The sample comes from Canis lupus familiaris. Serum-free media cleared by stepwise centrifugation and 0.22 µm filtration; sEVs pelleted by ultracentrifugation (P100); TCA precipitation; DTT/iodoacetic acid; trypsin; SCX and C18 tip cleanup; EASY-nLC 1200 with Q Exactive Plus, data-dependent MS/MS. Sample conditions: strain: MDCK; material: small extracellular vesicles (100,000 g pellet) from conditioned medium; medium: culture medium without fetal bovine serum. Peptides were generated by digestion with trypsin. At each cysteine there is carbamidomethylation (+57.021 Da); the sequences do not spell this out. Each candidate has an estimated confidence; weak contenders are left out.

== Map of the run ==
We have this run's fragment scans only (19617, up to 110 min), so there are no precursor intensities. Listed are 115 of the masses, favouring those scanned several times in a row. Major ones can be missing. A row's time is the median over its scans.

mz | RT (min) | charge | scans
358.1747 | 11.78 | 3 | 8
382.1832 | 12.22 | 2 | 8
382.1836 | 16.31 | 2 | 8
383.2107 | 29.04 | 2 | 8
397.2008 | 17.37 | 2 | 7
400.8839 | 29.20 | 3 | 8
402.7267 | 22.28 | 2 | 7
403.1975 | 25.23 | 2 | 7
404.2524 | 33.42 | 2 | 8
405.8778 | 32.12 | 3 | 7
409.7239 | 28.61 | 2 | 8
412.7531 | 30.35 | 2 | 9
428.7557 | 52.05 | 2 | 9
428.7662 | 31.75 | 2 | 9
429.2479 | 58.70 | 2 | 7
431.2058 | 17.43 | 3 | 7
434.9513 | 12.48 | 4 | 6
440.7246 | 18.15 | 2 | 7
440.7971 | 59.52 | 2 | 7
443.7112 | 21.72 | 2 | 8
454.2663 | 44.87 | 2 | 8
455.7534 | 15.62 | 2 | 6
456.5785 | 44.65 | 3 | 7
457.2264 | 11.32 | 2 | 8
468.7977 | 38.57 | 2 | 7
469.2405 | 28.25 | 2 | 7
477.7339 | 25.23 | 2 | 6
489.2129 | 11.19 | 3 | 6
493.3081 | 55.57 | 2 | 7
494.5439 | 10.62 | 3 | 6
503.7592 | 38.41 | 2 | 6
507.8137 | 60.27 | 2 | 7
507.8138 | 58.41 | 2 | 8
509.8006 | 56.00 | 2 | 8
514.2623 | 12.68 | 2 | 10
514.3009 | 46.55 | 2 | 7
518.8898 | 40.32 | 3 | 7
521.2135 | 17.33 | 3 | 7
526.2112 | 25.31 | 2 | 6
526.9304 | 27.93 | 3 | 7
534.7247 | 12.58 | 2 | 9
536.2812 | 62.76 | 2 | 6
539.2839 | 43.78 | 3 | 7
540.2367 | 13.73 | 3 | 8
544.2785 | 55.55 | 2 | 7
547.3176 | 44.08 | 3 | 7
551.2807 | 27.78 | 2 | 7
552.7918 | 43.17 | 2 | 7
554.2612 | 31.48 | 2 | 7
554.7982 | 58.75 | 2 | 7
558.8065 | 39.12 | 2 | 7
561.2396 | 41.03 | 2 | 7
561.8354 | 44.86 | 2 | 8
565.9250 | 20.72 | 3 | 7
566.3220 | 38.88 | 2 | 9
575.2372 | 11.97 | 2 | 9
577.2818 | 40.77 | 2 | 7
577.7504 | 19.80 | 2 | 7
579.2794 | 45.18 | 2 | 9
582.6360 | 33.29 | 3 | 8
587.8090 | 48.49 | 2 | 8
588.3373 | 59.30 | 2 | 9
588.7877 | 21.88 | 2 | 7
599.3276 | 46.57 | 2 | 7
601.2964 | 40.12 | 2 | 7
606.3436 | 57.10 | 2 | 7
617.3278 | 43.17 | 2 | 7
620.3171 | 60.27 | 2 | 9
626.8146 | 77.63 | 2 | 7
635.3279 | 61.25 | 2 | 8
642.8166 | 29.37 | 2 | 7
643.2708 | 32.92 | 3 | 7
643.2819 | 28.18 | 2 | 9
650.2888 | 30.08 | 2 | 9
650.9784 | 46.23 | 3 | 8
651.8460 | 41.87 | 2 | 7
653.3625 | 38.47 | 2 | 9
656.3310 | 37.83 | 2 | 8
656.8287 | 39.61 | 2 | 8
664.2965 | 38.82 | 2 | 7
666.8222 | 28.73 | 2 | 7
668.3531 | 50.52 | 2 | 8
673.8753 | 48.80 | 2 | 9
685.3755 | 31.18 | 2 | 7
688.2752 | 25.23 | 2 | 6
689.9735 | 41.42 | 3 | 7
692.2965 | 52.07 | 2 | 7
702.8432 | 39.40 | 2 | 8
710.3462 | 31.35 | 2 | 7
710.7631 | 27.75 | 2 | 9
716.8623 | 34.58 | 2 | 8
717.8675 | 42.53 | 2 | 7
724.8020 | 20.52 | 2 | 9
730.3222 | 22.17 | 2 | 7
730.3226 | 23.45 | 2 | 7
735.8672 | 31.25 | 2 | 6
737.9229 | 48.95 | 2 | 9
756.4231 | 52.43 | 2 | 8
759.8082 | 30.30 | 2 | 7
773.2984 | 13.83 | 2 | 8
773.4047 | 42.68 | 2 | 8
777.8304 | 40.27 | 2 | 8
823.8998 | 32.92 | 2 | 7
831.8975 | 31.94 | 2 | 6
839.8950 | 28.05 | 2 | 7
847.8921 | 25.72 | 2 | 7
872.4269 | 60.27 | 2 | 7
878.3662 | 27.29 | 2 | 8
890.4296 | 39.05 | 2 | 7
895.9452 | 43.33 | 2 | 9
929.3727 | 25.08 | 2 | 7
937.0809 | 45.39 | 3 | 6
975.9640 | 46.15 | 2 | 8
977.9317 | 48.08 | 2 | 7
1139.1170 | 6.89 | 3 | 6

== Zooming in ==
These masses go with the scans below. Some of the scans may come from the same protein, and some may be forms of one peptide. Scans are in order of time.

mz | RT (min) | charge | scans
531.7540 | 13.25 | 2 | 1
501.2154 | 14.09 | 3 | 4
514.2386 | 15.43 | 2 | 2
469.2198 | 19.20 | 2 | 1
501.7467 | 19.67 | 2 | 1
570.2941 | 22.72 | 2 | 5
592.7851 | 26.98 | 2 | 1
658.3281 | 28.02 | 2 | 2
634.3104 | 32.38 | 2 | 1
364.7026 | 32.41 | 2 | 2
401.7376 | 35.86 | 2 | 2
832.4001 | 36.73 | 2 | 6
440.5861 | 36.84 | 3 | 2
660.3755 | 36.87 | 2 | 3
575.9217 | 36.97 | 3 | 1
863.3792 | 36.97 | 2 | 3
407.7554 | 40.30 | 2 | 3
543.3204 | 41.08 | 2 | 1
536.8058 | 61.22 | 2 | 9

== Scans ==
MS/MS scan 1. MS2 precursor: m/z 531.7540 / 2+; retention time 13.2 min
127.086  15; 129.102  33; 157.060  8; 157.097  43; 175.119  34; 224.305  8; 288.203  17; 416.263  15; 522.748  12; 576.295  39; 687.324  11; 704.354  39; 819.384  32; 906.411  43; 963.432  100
Ranking:
  VGSDQCQLR | 99%
Source protein: CXADR Ig-like cell adhesion molecule (CXADR, A0A8C0MI81)
Fragment ions: {"129.102": "a2", "157.097": "b2", "175.119": "y1", "288.203": "y2", "416.263": "y3", "522.748": "precursor-H2O^2", "576.295": "y4", "687.324": "y5-NH3", "704.354": "y5", "819.384": "y6", "906.411": "y7", "963.432": "y8"}

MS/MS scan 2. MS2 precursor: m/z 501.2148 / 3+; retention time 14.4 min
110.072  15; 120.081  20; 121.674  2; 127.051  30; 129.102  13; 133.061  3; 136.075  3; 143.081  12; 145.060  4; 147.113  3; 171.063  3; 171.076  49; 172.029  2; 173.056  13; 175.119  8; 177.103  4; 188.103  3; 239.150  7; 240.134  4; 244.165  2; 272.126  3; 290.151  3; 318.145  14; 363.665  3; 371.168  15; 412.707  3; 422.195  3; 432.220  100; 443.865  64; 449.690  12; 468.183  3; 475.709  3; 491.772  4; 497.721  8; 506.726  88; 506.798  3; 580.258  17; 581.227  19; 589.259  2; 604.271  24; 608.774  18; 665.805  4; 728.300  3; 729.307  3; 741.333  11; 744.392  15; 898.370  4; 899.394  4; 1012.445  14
Ranking:
  GDP(ox)GFP(ox)GTHGDP(ox)GSR | 75%
Source protein: Collagen type IV alpha 2 chain (COL4A2, A0A8I3PJI8), if the peptide is right
Fragment ions: {"110.072": "immonium H", "120.081": "immonium F", "143.081": "P(ox)G-CO internal", "145.060": "a2", "171.076": "P(ox)G internal", "173.056": "b2", "175.119": "y1", "272.126": "P(ox)GT internal", "318.145": "P(ox)GF internal", "371.168": "y7^2", "432.220": "y4", "443.865": "y13^3", "449.690": "b9^2", "497.721": "y10-H2O^2", "506.726": "y10^2", "580.258": "y11^2", "589.259": "P(ox)GFP(ox)GT internal", "604.271": "y6", "608.774": "y12^2", "741.333": "y7", "898.370": "b9", "899.394": "y9", "1012.445": "y10"}

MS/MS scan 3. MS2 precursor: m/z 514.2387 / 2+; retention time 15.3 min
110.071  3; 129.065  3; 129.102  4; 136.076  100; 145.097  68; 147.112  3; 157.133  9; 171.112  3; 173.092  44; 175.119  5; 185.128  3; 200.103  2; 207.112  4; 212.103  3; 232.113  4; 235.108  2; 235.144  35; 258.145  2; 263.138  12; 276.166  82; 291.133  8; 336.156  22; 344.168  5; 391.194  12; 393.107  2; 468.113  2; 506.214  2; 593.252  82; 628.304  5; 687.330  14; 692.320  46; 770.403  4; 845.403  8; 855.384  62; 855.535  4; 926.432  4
Ranking:
  TAYVSDDTR | 99%
Source protein: Cadherin-1 (CDH1, F1PAA9)
Fragment ions: {"136.076": "immonium Y", "145.097": "a2", "173.092": "b2", "175.119": "y1", "207.112": "AY-CO internal", "235.108": "AY internal", "235.144": "YV-CO internal", "263.138": "YV internal", "276.166": "y2", "336.156": "b3", "391.194": "y3", "593.252": "y5", "692.320": "y6", "855.384": "y7"}

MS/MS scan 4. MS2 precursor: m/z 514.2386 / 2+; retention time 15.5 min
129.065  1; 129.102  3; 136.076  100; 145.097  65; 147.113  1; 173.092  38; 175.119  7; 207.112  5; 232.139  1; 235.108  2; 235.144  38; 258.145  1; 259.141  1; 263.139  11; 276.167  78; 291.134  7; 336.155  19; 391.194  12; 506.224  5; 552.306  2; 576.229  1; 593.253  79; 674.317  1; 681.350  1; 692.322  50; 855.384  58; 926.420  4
The same precursor as scan 3 and at about the same time. Recurring here: that scan's b2, b3, y1, y2, y3, y5, y6 and y7.
Ranking:
  TAYVSDDTR | 99%
Source protein: Cadherin-1 (CDH1, F1PAA9)
Fragment ions: {"136.076": "immonium Y", "145.097": "a2", "173.092": "b2", "175.119": "y1", "207.112": "AY-CO internal", "235.108": "AY internal", "235.144": "YV-CO internal", "259.141": "y2-NH3", "263.139": "YV internal", "276.167": "y2", "336.155": "b3", "391.194": "y3", "506.224": "y4", "576.229": "y5-NH3", "593.253": "y5", "674.317": "y6-H2O", "692.322": "y6", "855.384": "y7", "926.420": "y8"}

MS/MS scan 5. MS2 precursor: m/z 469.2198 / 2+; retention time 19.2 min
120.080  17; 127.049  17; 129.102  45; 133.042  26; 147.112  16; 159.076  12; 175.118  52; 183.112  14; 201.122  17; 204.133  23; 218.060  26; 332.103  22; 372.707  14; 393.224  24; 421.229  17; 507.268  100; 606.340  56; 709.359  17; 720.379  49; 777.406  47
Ranking:
  CGNVNFAR | 99%
Source protein: Zinc finger Ran-binding domain-containing protein 2 (ZRANB2, A0A8C0PPN3)
Fragment ions: {"120.080": "immonium F", "133.042": "a1", "175.118": "y1", "218.060": "b2", "332.103": "b3", "393.224": "y3", "507.268": "y4", "606.340": "y5", "720.379": "y6", "777.406": "y7"}

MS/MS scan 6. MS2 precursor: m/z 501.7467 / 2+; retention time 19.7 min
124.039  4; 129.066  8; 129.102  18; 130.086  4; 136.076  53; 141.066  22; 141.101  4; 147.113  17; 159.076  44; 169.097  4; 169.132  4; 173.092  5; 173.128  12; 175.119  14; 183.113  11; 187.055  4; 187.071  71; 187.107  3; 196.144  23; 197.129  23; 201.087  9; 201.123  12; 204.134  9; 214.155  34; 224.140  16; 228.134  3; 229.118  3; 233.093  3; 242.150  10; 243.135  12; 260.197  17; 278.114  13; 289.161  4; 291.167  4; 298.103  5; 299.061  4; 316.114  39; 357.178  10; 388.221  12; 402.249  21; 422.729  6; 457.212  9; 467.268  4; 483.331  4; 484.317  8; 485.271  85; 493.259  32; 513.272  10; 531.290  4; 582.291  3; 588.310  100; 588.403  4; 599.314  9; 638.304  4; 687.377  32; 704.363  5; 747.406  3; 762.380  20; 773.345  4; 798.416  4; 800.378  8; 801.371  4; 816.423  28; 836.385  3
Ranking:
  GEEVGELNR | 99%
Source protein: 2',3'-cyclic-nucleotide 3'-phosphodiesterase (CNP, A0A8I3NGU6)
Fragment ions: {"159.076": "a2", "175.119": "y1", "187.071": "b2", "289.161": "y2", "298.103": "b3-H2O", "316.114": "b3", "357.178": "ELN internal", "402.249": "y3", "513.272": "y4-H2O", "531.290": "y4", "588.310": "y5", "687.377": "y6", "798.416": "y7-H2O", "816.423": "y7"}

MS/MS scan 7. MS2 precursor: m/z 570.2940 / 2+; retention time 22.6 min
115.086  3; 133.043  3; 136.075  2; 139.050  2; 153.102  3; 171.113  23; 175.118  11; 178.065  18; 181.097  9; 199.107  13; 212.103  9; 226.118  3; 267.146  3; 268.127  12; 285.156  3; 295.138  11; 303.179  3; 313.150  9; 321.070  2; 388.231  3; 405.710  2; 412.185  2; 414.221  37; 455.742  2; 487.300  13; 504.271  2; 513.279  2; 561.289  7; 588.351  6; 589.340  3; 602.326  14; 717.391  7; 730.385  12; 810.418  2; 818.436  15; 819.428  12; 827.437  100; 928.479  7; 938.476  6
Ranking:
  GGPTPQDAIQR | 99%
Source protein: Charged multivesicular body protein 4B (CHMP4B, A0A8C0QE10)
Fragment ions: {"171.113": "PT-CO internal", "175.118": "y1", "181.097": "PT-H2O internal", "199.107": "PT internal", "212.103": "b3", "226.118": "PQ internal", "285.156": "a4", "295.138": "b4-H2O", "303.179": "y2", "313.150": "b4", "405.710": "y7-NH3^2", "412.185": "PQDA internal", "414.221": "y7^2", "455.742": "y8-H2O^2", "487.300": "y4", "504.271": "y9-H2O^2", "513.279": "y9^2", "561.289": "precursor-H2O^2", "602.326": "y5", "730.385": "y6", "810.418": "y7-NH3", "827.437": "y7", "928.479": "y8"}
Likely also present: CCTESLVNR (2+), giving b2 321.070, y3 388.231, y5 588.351, y6 717.391, y7 818.436

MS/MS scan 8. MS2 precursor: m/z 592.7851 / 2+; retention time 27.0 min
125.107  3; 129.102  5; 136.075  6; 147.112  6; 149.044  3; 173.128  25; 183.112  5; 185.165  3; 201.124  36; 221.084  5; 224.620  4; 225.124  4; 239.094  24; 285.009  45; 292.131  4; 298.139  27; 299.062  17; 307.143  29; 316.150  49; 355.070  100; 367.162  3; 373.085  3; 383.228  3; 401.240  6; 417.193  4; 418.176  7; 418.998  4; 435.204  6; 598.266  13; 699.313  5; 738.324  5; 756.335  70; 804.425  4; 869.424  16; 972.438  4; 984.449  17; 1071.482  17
Ranking:
  LSDIGTYQCK | 99%
Source protein: CXADR Ig-like cell adhesion molecule (CXADR, A0A8C0MI81)
Fragment ions: {"129.102": "y1-H2O", "136.075": "immonium Y", "147.112": "y1", "173.128": "a2", "183.112": "b2-H2O", "201.124": "b2", "292.131": "YQ internal", "298.139": "b3-H2O", "307.143": "y2", "316.150": "b3", "417.193": "y3-H2O", "418.176": "y3-NH3", "435.204": "y3", "598.266": "y4", "699.313": "y5", "738.324": "y6-H2O", "756.335": "y6", "869.424": "y7", "984.449": "y8", "1071.482": "y9"}

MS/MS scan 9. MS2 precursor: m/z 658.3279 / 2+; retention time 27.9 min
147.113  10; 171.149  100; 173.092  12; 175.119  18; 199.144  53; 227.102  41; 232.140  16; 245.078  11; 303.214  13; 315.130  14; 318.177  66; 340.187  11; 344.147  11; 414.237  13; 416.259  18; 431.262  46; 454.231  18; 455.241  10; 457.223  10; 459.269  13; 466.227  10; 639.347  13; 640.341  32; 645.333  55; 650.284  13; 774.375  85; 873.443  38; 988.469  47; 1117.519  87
Ranking:
  VVEDVEADQVGR | 99%
Source protein: Semaphorin-4B (A0A8C0RB01)
Fragment ions: {"171.149": "a2", "175.119": "y1", "199.144": "b2", "232.140": "y2", "245.078": "ED internal", "315.130": "ADQ internal", "344.147": "VED internal", "459.269": "y4", "645.333": "y6", "774.375": "y7", "873.443": "y8", "988.469": "y9", "1117.519": "y10"}

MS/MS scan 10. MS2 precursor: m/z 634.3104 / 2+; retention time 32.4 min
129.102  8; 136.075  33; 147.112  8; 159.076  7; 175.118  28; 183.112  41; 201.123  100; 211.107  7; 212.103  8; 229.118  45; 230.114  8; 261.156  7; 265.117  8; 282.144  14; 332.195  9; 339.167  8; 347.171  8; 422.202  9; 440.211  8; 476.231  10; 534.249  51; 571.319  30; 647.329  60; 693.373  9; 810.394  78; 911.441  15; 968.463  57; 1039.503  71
Ranking:
  EVAGTYLCQAR | 99%
Source protein: Intercellular adhesion molecule 1 (ICAM1, P33729)
Fragment ions: {"136.075": "immonium Y", "159.076": "GT internal", "175.118": "y1", "201.123": "a2", "211.107": "b2-H2O", "212.103": "AGT-H2O internal", "229.118": "b2", "230.114": "AGT internal", "265.117": "TY internal", "282.144": "b3-H2O", "339.167": "b4-H2O", "440.211": "b5-H2O", "534.249": "y4", "647.329": "y5", "810.394": "y6", "911.441": "y7", "968.463": "y8", "1039.503": "y9"}

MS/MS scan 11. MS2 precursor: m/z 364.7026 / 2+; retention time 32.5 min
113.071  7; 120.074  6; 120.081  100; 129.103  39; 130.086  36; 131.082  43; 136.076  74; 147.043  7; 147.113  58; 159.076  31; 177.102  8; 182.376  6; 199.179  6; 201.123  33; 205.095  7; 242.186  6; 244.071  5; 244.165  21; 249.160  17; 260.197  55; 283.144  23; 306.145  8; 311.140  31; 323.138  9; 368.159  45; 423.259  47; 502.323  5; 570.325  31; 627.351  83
Ranking: unassigned

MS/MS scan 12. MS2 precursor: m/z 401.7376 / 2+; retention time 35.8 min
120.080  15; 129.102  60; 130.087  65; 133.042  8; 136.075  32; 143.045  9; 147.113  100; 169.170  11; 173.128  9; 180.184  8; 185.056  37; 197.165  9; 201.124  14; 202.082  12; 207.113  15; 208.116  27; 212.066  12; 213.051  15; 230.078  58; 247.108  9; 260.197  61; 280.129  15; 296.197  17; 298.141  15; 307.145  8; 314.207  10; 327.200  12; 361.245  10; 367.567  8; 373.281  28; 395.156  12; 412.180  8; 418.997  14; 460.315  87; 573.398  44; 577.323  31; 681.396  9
Ranking:
  DNISILK | 98%
Source protein: Metastasis-associated in colon cancer protein 1 (A0A8C0PIK2)
Fragment ions: {"129.102": "y1-H2O", "130.087": "y1-NH3", "147.113": "y1", "173.128": "IS-CO internal", "201.124": "IS internal", "202.082": "a2", "212.066": "b2-H2O", "213.051": "b2-NH3", "230.078": "b2", "260.197": "y2", "296.197": "ISI-H2O internal", "314.207": "ISI internal", "373.281": "y3", "412.180": "b4-H2O", "460.315": "y4", "573.398": "y5"}

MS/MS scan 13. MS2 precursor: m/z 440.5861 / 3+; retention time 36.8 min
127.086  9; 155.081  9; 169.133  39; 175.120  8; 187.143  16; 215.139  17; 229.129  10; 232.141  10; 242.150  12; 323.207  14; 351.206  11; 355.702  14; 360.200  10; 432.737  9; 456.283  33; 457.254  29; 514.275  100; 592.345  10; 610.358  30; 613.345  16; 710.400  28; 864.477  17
Ranking:
  ITIQPGPVGPQGR | 99%
Source protein: Collagen type IV alpha 2 chain (COL4A2, A0A8I3PJI8)
Fragment ions: {"127.086": "PG-CO internal", "155.081": "PG internal", "175.120": "y1", "187.143": "a2", "215.139": "b2", "229.129": "y4^2", "232.141": "y2", "242.150": "IQ internal", "351.206": "PGPV internal", "355.702": "y7^2", "360.200": "y3", "432.737": "y9^2", "456.283": "b4", "457.254": "y4", "514.275": "y5", "592.345": "b6-H2O", "610.358": "b6", "613.345": "y6", "710.400": "y7", "864.477": "y9"}

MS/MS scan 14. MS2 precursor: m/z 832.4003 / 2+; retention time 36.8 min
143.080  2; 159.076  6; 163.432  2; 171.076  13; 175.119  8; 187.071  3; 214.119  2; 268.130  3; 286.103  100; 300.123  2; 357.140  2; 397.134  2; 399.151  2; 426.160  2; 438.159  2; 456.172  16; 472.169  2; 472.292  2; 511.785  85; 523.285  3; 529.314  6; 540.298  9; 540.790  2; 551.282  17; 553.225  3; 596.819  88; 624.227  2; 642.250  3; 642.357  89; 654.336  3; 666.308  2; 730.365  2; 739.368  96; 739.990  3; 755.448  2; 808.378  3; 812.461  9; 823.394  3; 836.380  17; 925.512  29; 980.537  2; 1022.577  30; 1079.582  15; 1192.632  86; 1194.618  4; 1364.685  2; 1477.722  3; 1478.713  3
Ranking:
  GEP(ox)GDP(ox)GPP(ox)GLP(ox)GPSIR | 90%
Source protein: Collagen type IV alpha 2 chain (COL4A2, A0A8I3PJI8)
Fragment ions: {"143.080": "P(ox)G-CO internal", "159.076": "a2", "171.076": "P(ox)G internal", "175.119": "y1", "187.071": "b2", "268.130": "P(ox)GP internal", "286.103": "P(ox)GD internal", "300.123": "b3", "357.140": "b4", "399.151": "P(ox)GDP(ox) internal", "456.172": "P(ox)GDP(ox)G internal", "472.169": "b5", "472.292": "y4", "511.785": "y10^2", "529.314": "y5", "540.298": "y11^2", "551.282": "P(ox)GPP(ox)GL internal", "553.225": "P(ox)GDP(ox)GP internal", "596.819": "y12^2", "624.227": "b7-H2O", "642.357": "y6", "654.336": "y13^2", "730.365": "y15-H2O^2", "739.368": "y15^2", "755.448": "y7", "812.461": "y8", "823.394": "precursor-H2O^2", "925.512": "y9", "1022.577": "y10", "1079.582": "y11", "1192.632": "y12", "1364.685": "y14", "1477.722": "y15", "1478.713": "y15 M+1"}

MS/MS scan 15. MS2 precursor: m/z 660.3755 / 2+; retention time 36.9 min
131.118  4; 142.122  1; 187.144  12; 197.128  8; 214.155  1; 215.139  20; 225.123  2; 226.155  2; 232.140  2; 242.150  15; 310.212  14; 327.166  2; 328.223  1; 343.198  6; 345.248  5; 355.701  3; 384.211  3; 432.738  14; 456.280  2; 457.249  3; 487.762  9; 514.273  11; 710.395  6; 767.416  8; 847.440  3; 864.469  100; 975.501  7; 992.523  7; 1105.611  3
The same neutral mass as scan 13, in a different charge state and at about the same time. The peaks in common include scan 13's b4, y2, y4, y5, y7, y7^2, y9 and y9^2.
Ranking:
  ITIQPGPVGPQGR | 99%
Source protein: Collagen type IV alpha 2 chain (COL4A2, A0A8I3PJI8)
Fragment ions: {"187.144": "a2", "197.128": "b2-H2O", "214.155": "IQ-CO internal", "215.139": "b2", "232.140": "y2", "242.150": "IQ internal", "310.212": "b3-H2O", "328.223": "b3", "343.198": "TIQ internal", "355.701": "y7^2", "384.211": "y8^2", "432.738": "y9^2", "456.280": "b4", "457.249": "y4", "514.273": "y5", "710.395": "y7", "767.416": "y8", "847.440": "y9-NH3", "864.469": "y9", "975.501": "y10-NH3", "992.523": "y10", "1105.611": "y11"}

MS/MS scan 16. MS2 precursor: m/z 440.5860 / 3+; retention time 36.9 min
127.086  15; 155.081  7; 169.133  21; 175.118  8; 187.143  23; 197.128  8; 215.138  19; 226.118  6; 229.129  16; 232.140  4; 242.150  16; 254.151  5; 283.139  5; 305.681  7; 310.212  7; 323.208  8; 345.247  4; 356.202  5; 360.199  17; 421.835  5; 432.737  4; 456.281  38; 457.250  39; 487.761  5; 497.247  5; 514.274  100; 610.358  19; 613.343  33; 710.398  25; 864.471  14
Same neutral mass as scan 15, in a different charge state and at about the same time. Recurring here: that scan's b2, b4, y2, y4, y5, y7, y9 and y9^2.
Ranking:
  ITIQPGPVGPQGR | 99%
Source protein: Collagen type IV alpha 2 chain (COL4A2, A0A8I3PJI8)
Fragment ions: {"127.086": "PG-CO internal", "155.081": "PG internal", "175.118": "y1", "187.143": "a2", "197.128": "b2-H2O", "215.138": "b2", "226.118": "QP internal", "229.129": "y4^2", "232.140": "y2", "242.150": "IQ internal", "254.151": "GPV internal", "283.139": "QPG internal", "310.212": "b3-H2O", "360.199": "y3", "432.737": "y9^2", "456.281": "b4", "457.250": "y4", "497.247": "y5-NH3", "514.274": "y5", "610.358": "b6", "613.343": "y6", "710.398": "y7", "864.471": "y9"}

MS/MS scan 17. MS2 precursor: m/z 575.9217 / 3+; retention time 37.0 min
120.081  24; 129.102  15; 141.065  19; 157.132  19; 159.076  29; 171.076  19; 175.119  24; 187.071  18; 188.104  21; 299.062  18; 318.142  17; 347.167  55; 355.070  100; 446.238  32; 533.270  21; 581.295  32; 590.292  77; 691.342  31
Ranking:
  GEPGFM(ox)GNTGATGSVGDR | 85%
Source protein: Collagen type IV alpha 2 chain (COL4A2, A0A8I3PJI8)
Fragment ions: {"120.081": "immonium F", "159.076": "a2", "175.119": "y1", "187.071": "b2", "347.167": "y3", "446.238": "y4", "533.270": "y5", "590.292": "y6", "691.342": "y7"}

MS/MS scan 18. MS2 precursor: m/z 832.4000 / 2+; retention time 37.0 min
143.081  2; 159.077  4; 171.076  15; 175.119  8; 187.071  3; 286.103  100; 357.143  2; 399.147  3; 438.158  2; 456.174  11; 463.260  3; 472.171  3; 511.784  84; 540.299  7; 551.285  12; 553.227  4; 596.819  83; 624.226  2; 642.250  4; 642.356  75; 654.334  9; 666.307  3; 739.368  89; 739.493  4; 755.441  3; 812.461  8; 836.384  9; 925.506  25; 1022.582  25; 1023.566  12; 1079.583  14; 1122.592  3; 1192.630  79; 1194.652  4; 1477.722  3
Same precursor as scan 14 and at about the same time. Shared peaks include scan 14's y10^2, y11, y11^2, y12, y12^2, y13^2, y15 and y15^2.
Ranking:
  GEP(ox)GDP(ox)GPP(ox)GLP(ox)GPSIR | 70%
Source protein: Collagen type IV alpha 2 chain (COL4A2, A0A8I3PJI8), if the peptide is right
Fragment ions: {"143.081": "P(ox)G-CO internal", "159.077": "a2", "171.076": "P(ox)G internal", "175.119": "y1", "187.071": "b2", "286.103": "P(ox)GD internal", "357.143": "b4", "399.147": "P(ox)GDP(ox) internal", "456.174": "P(ox)GDP(ox)G internal", "463.260": "y9^2", "472.171": "b5", "511.784": "y10^2", "540.299": "y11^2", "551.285": "P(ox)GPP(ox)GL internal", "553.227": "P(ox)GDP(ox)GP internal", "596.819": "y12^2", "624.226": "b7-H2O", "642.356": "y6", "654.334": "y13^2", "739.368": "y15^2", "755.441": "y7", "812.461": "y8", "925.506": "y9", "1079.583": "y11", "1192.630": "y12", "1477.722": "y15"}

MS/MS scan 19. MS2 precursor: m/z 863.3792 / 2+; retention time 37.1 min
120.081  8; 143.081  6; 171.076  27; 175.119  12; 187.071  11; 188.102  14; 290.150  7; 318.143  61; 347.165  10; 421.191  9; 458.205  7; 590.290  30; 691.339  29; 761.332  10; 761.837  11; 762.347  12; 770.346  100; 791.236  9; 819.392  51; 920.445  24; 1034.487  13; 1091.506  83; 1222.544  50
The same neutral mass as scan 17, at another charge and at about the same time. A modification may sit on another residue here, which would move the fragments between the two sites. Shared peaks include scan 17's b2, y1, y3, y6 and y7.
Ranking:
  GEP(ox)GFMGNTGATGSVGDR | 55%
  GEPGFM(ox)GNTGATGSVGDR | 45%
Source protein: Collagen type IV alpha 2 chain (COL4A2, A0A8I3PJI8)
Fragment ions (top candidate): {"120.081": "immonium F", "143.081": "P(ox)G-CO internal", "171.076": "P(ox)G internal", "175.119": "y1", "187.071": "b2", "290.150": "y2", "318.143": "P(ox)GF internal", "347.165": "y3", "590.290": "y6", "691.339": "y7", "761.332": "y16-H2O^2", "761.837": "y16-NH3^2", "770.346": "y16^2", "819.392": "y9", "920.445": "y10", "1034.487": "y11", "1091.506": "y12", "1222.544": "y13"}

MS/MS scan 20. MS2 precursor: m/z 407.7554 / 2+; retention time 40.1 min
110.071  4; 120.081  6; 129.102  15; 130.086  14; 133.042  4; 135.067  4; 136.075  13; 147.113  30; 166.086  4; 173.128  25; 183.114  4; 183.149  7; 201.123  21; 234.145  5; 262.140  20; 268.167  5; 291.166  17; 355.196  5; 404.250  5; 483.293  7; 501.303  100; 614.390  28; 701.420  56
Ranking:
  ISLPLGSK | 99%
Source protein: Semaphorin-4B (A0A8C0RB01)
Fragment ions: {"129.102": "y1-H2O", "130.086": "y1-NH3", "147.113": "y1", "173.128": "a2", "183.114": "b2-H2O", "201.123": "b2", "234.145": "y2", "268.167": "PLG internal", "291.166": "y3", "355.196": "PLGS internal", "404.250": "y4", "483.293": "y5-H2O", "501.303": "y5", "614.390": "y6", "701.420": "y7"}

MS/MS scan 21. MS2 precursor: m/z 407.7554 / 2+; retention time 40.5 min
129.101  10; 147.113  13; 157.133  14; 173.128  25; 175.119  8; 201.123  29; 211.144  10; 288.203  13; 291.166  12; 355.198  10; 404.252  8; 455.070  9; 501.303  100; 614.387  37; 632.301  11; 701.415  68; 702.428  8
The same precursor as scan 20 and at about the same time. Shared peaks include scan 20's b2, y1, y3, y4, y5, y6 and y7.
Ranking:
  ISLPLGSK | 99%
Source protein: Semaphorin-4B (A0A8C0RB01)
Fragment ions: {"129.101": "y1-H2O", "147.113": "y1", "173.128": "a2", "201.123": "b2", "211.144": "LP internal", "291.166": "y3", "355.198": "PLGS internal", "404.252": "y4", "501.303": "y5", "614.387": "y6", "701.415": "y7"}

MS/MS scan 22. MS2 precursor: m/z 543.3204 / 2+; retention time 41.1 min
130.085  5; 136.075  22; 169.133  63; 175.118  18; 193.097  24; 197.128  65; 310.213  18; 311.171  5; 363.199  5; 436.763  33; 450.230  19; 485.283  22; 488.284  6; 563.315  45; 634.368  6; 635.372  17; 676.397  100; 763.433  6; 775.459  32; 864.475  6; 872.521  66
Ranking:
  GGVPVIISTSR | 99%
Source protein: Semaphorin-4B (A0A8C0RB01)
Fragment ions: {"169.133": "VP-CO internal", "175.118": "y1", "197.128": "VP internal", "310.213": "PVI internal", "311.171": "b4", "363.199": "y3", "436.763": "y8^2", "450.230": "y4", "563.315": "y5", "676.397": "y6", "775.459": "y7", "872.521": "y8"}

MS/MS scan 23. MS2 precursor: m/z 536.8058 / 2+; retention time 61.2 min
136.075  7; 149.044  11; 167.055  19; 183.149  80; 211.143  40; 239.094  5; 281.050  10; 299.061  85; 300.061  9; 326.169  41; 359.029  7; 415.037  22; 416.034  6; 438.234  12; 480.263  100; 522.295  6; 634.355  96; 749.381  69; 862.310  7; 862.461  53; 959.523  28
Ranking: none found

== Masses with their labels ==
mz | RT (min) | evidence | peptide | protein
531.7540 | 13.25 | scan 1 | VGSDQCQLR | CXADR
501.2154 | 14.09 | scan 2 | GDP(ox)GFP(ox)GTHGDP(ox)GSR (uncertain) | COL4A2, if the peptide is right
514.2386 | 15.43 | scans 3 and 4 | TAYVSDDTR | CDH1
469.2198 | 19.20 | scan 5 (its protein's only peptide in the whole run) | CGNVNFAR | ZRANB2 (rests on one peptide)
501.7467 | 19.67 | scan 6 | GEEVGELNR | CNP
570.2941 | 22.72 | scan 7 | GGPTPQDAIQR | CHMP4B
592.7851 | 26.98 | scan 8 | LSDIGTYQCK | CXADR
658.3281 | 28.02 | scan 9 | VVEDVEADQVGR | Semaphorin-4B (A0A8C0RB01)
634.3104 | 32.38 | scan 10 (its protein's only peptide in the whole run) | EVAGTYLCQAR | ICAM1 (rests on one peptide)
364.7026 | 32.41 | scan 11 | unknown | -
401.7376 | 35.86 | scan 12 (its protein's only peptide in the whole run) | DNISILK | Metastasis-associated in colon cancer protein 1 (A0A8C0PIK2) (rests on one peptide)
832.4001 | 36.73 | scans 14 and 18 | GEP(ox)GDP(ox)GPP(ox)GLP(ox)GPSIR | COL4A2
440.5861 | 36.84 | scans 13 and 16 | ITIQPGPVGPQGR | COL4A2
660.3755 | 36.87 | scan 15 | ITIQPGPVGPQGR | COL4A2
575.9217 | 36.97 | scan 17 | GEPGFM(ox)GNTGATGSVGDR | COL4A2
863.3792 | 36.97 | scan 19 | GEP(ox)GFMGNTGATGSVGDR (site uncertain) | COL4A2
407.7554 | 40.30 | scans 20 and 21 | ISLPLGSK | Semaphorin-4B (A0A8C0RB01)
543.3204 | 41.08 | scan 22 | GGVPVIISTSR | Semaphorin-4B (A0A8C0RB01)
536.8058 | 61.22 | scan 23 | unknown | -

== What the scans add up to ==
- Scans 1 and 8: 2 peptides of CXADR Ig-like cell adhesion molecule (CXADR, A0A8C0MI81). These scans cover residues 112-121 and 218-226 of its 365 residues.
- Scans 9, 20, 21 and 22: 3 peptides of Semaphorin-4B (A0A8C0RB01). These scans cover residues 47-54, 673-684 and 686-696 of its 836 residues.
- Scans 13, 14, 15, 16, 17 and 19: 3 peptides of Collagen type IV alpha 2 chain (COL4A2, A0A8I3PJI8). These scans cover residues 734-750, 1706-1723 and 1753-1765 of its 2068 residues. Scans 2 and 18 may belong here too.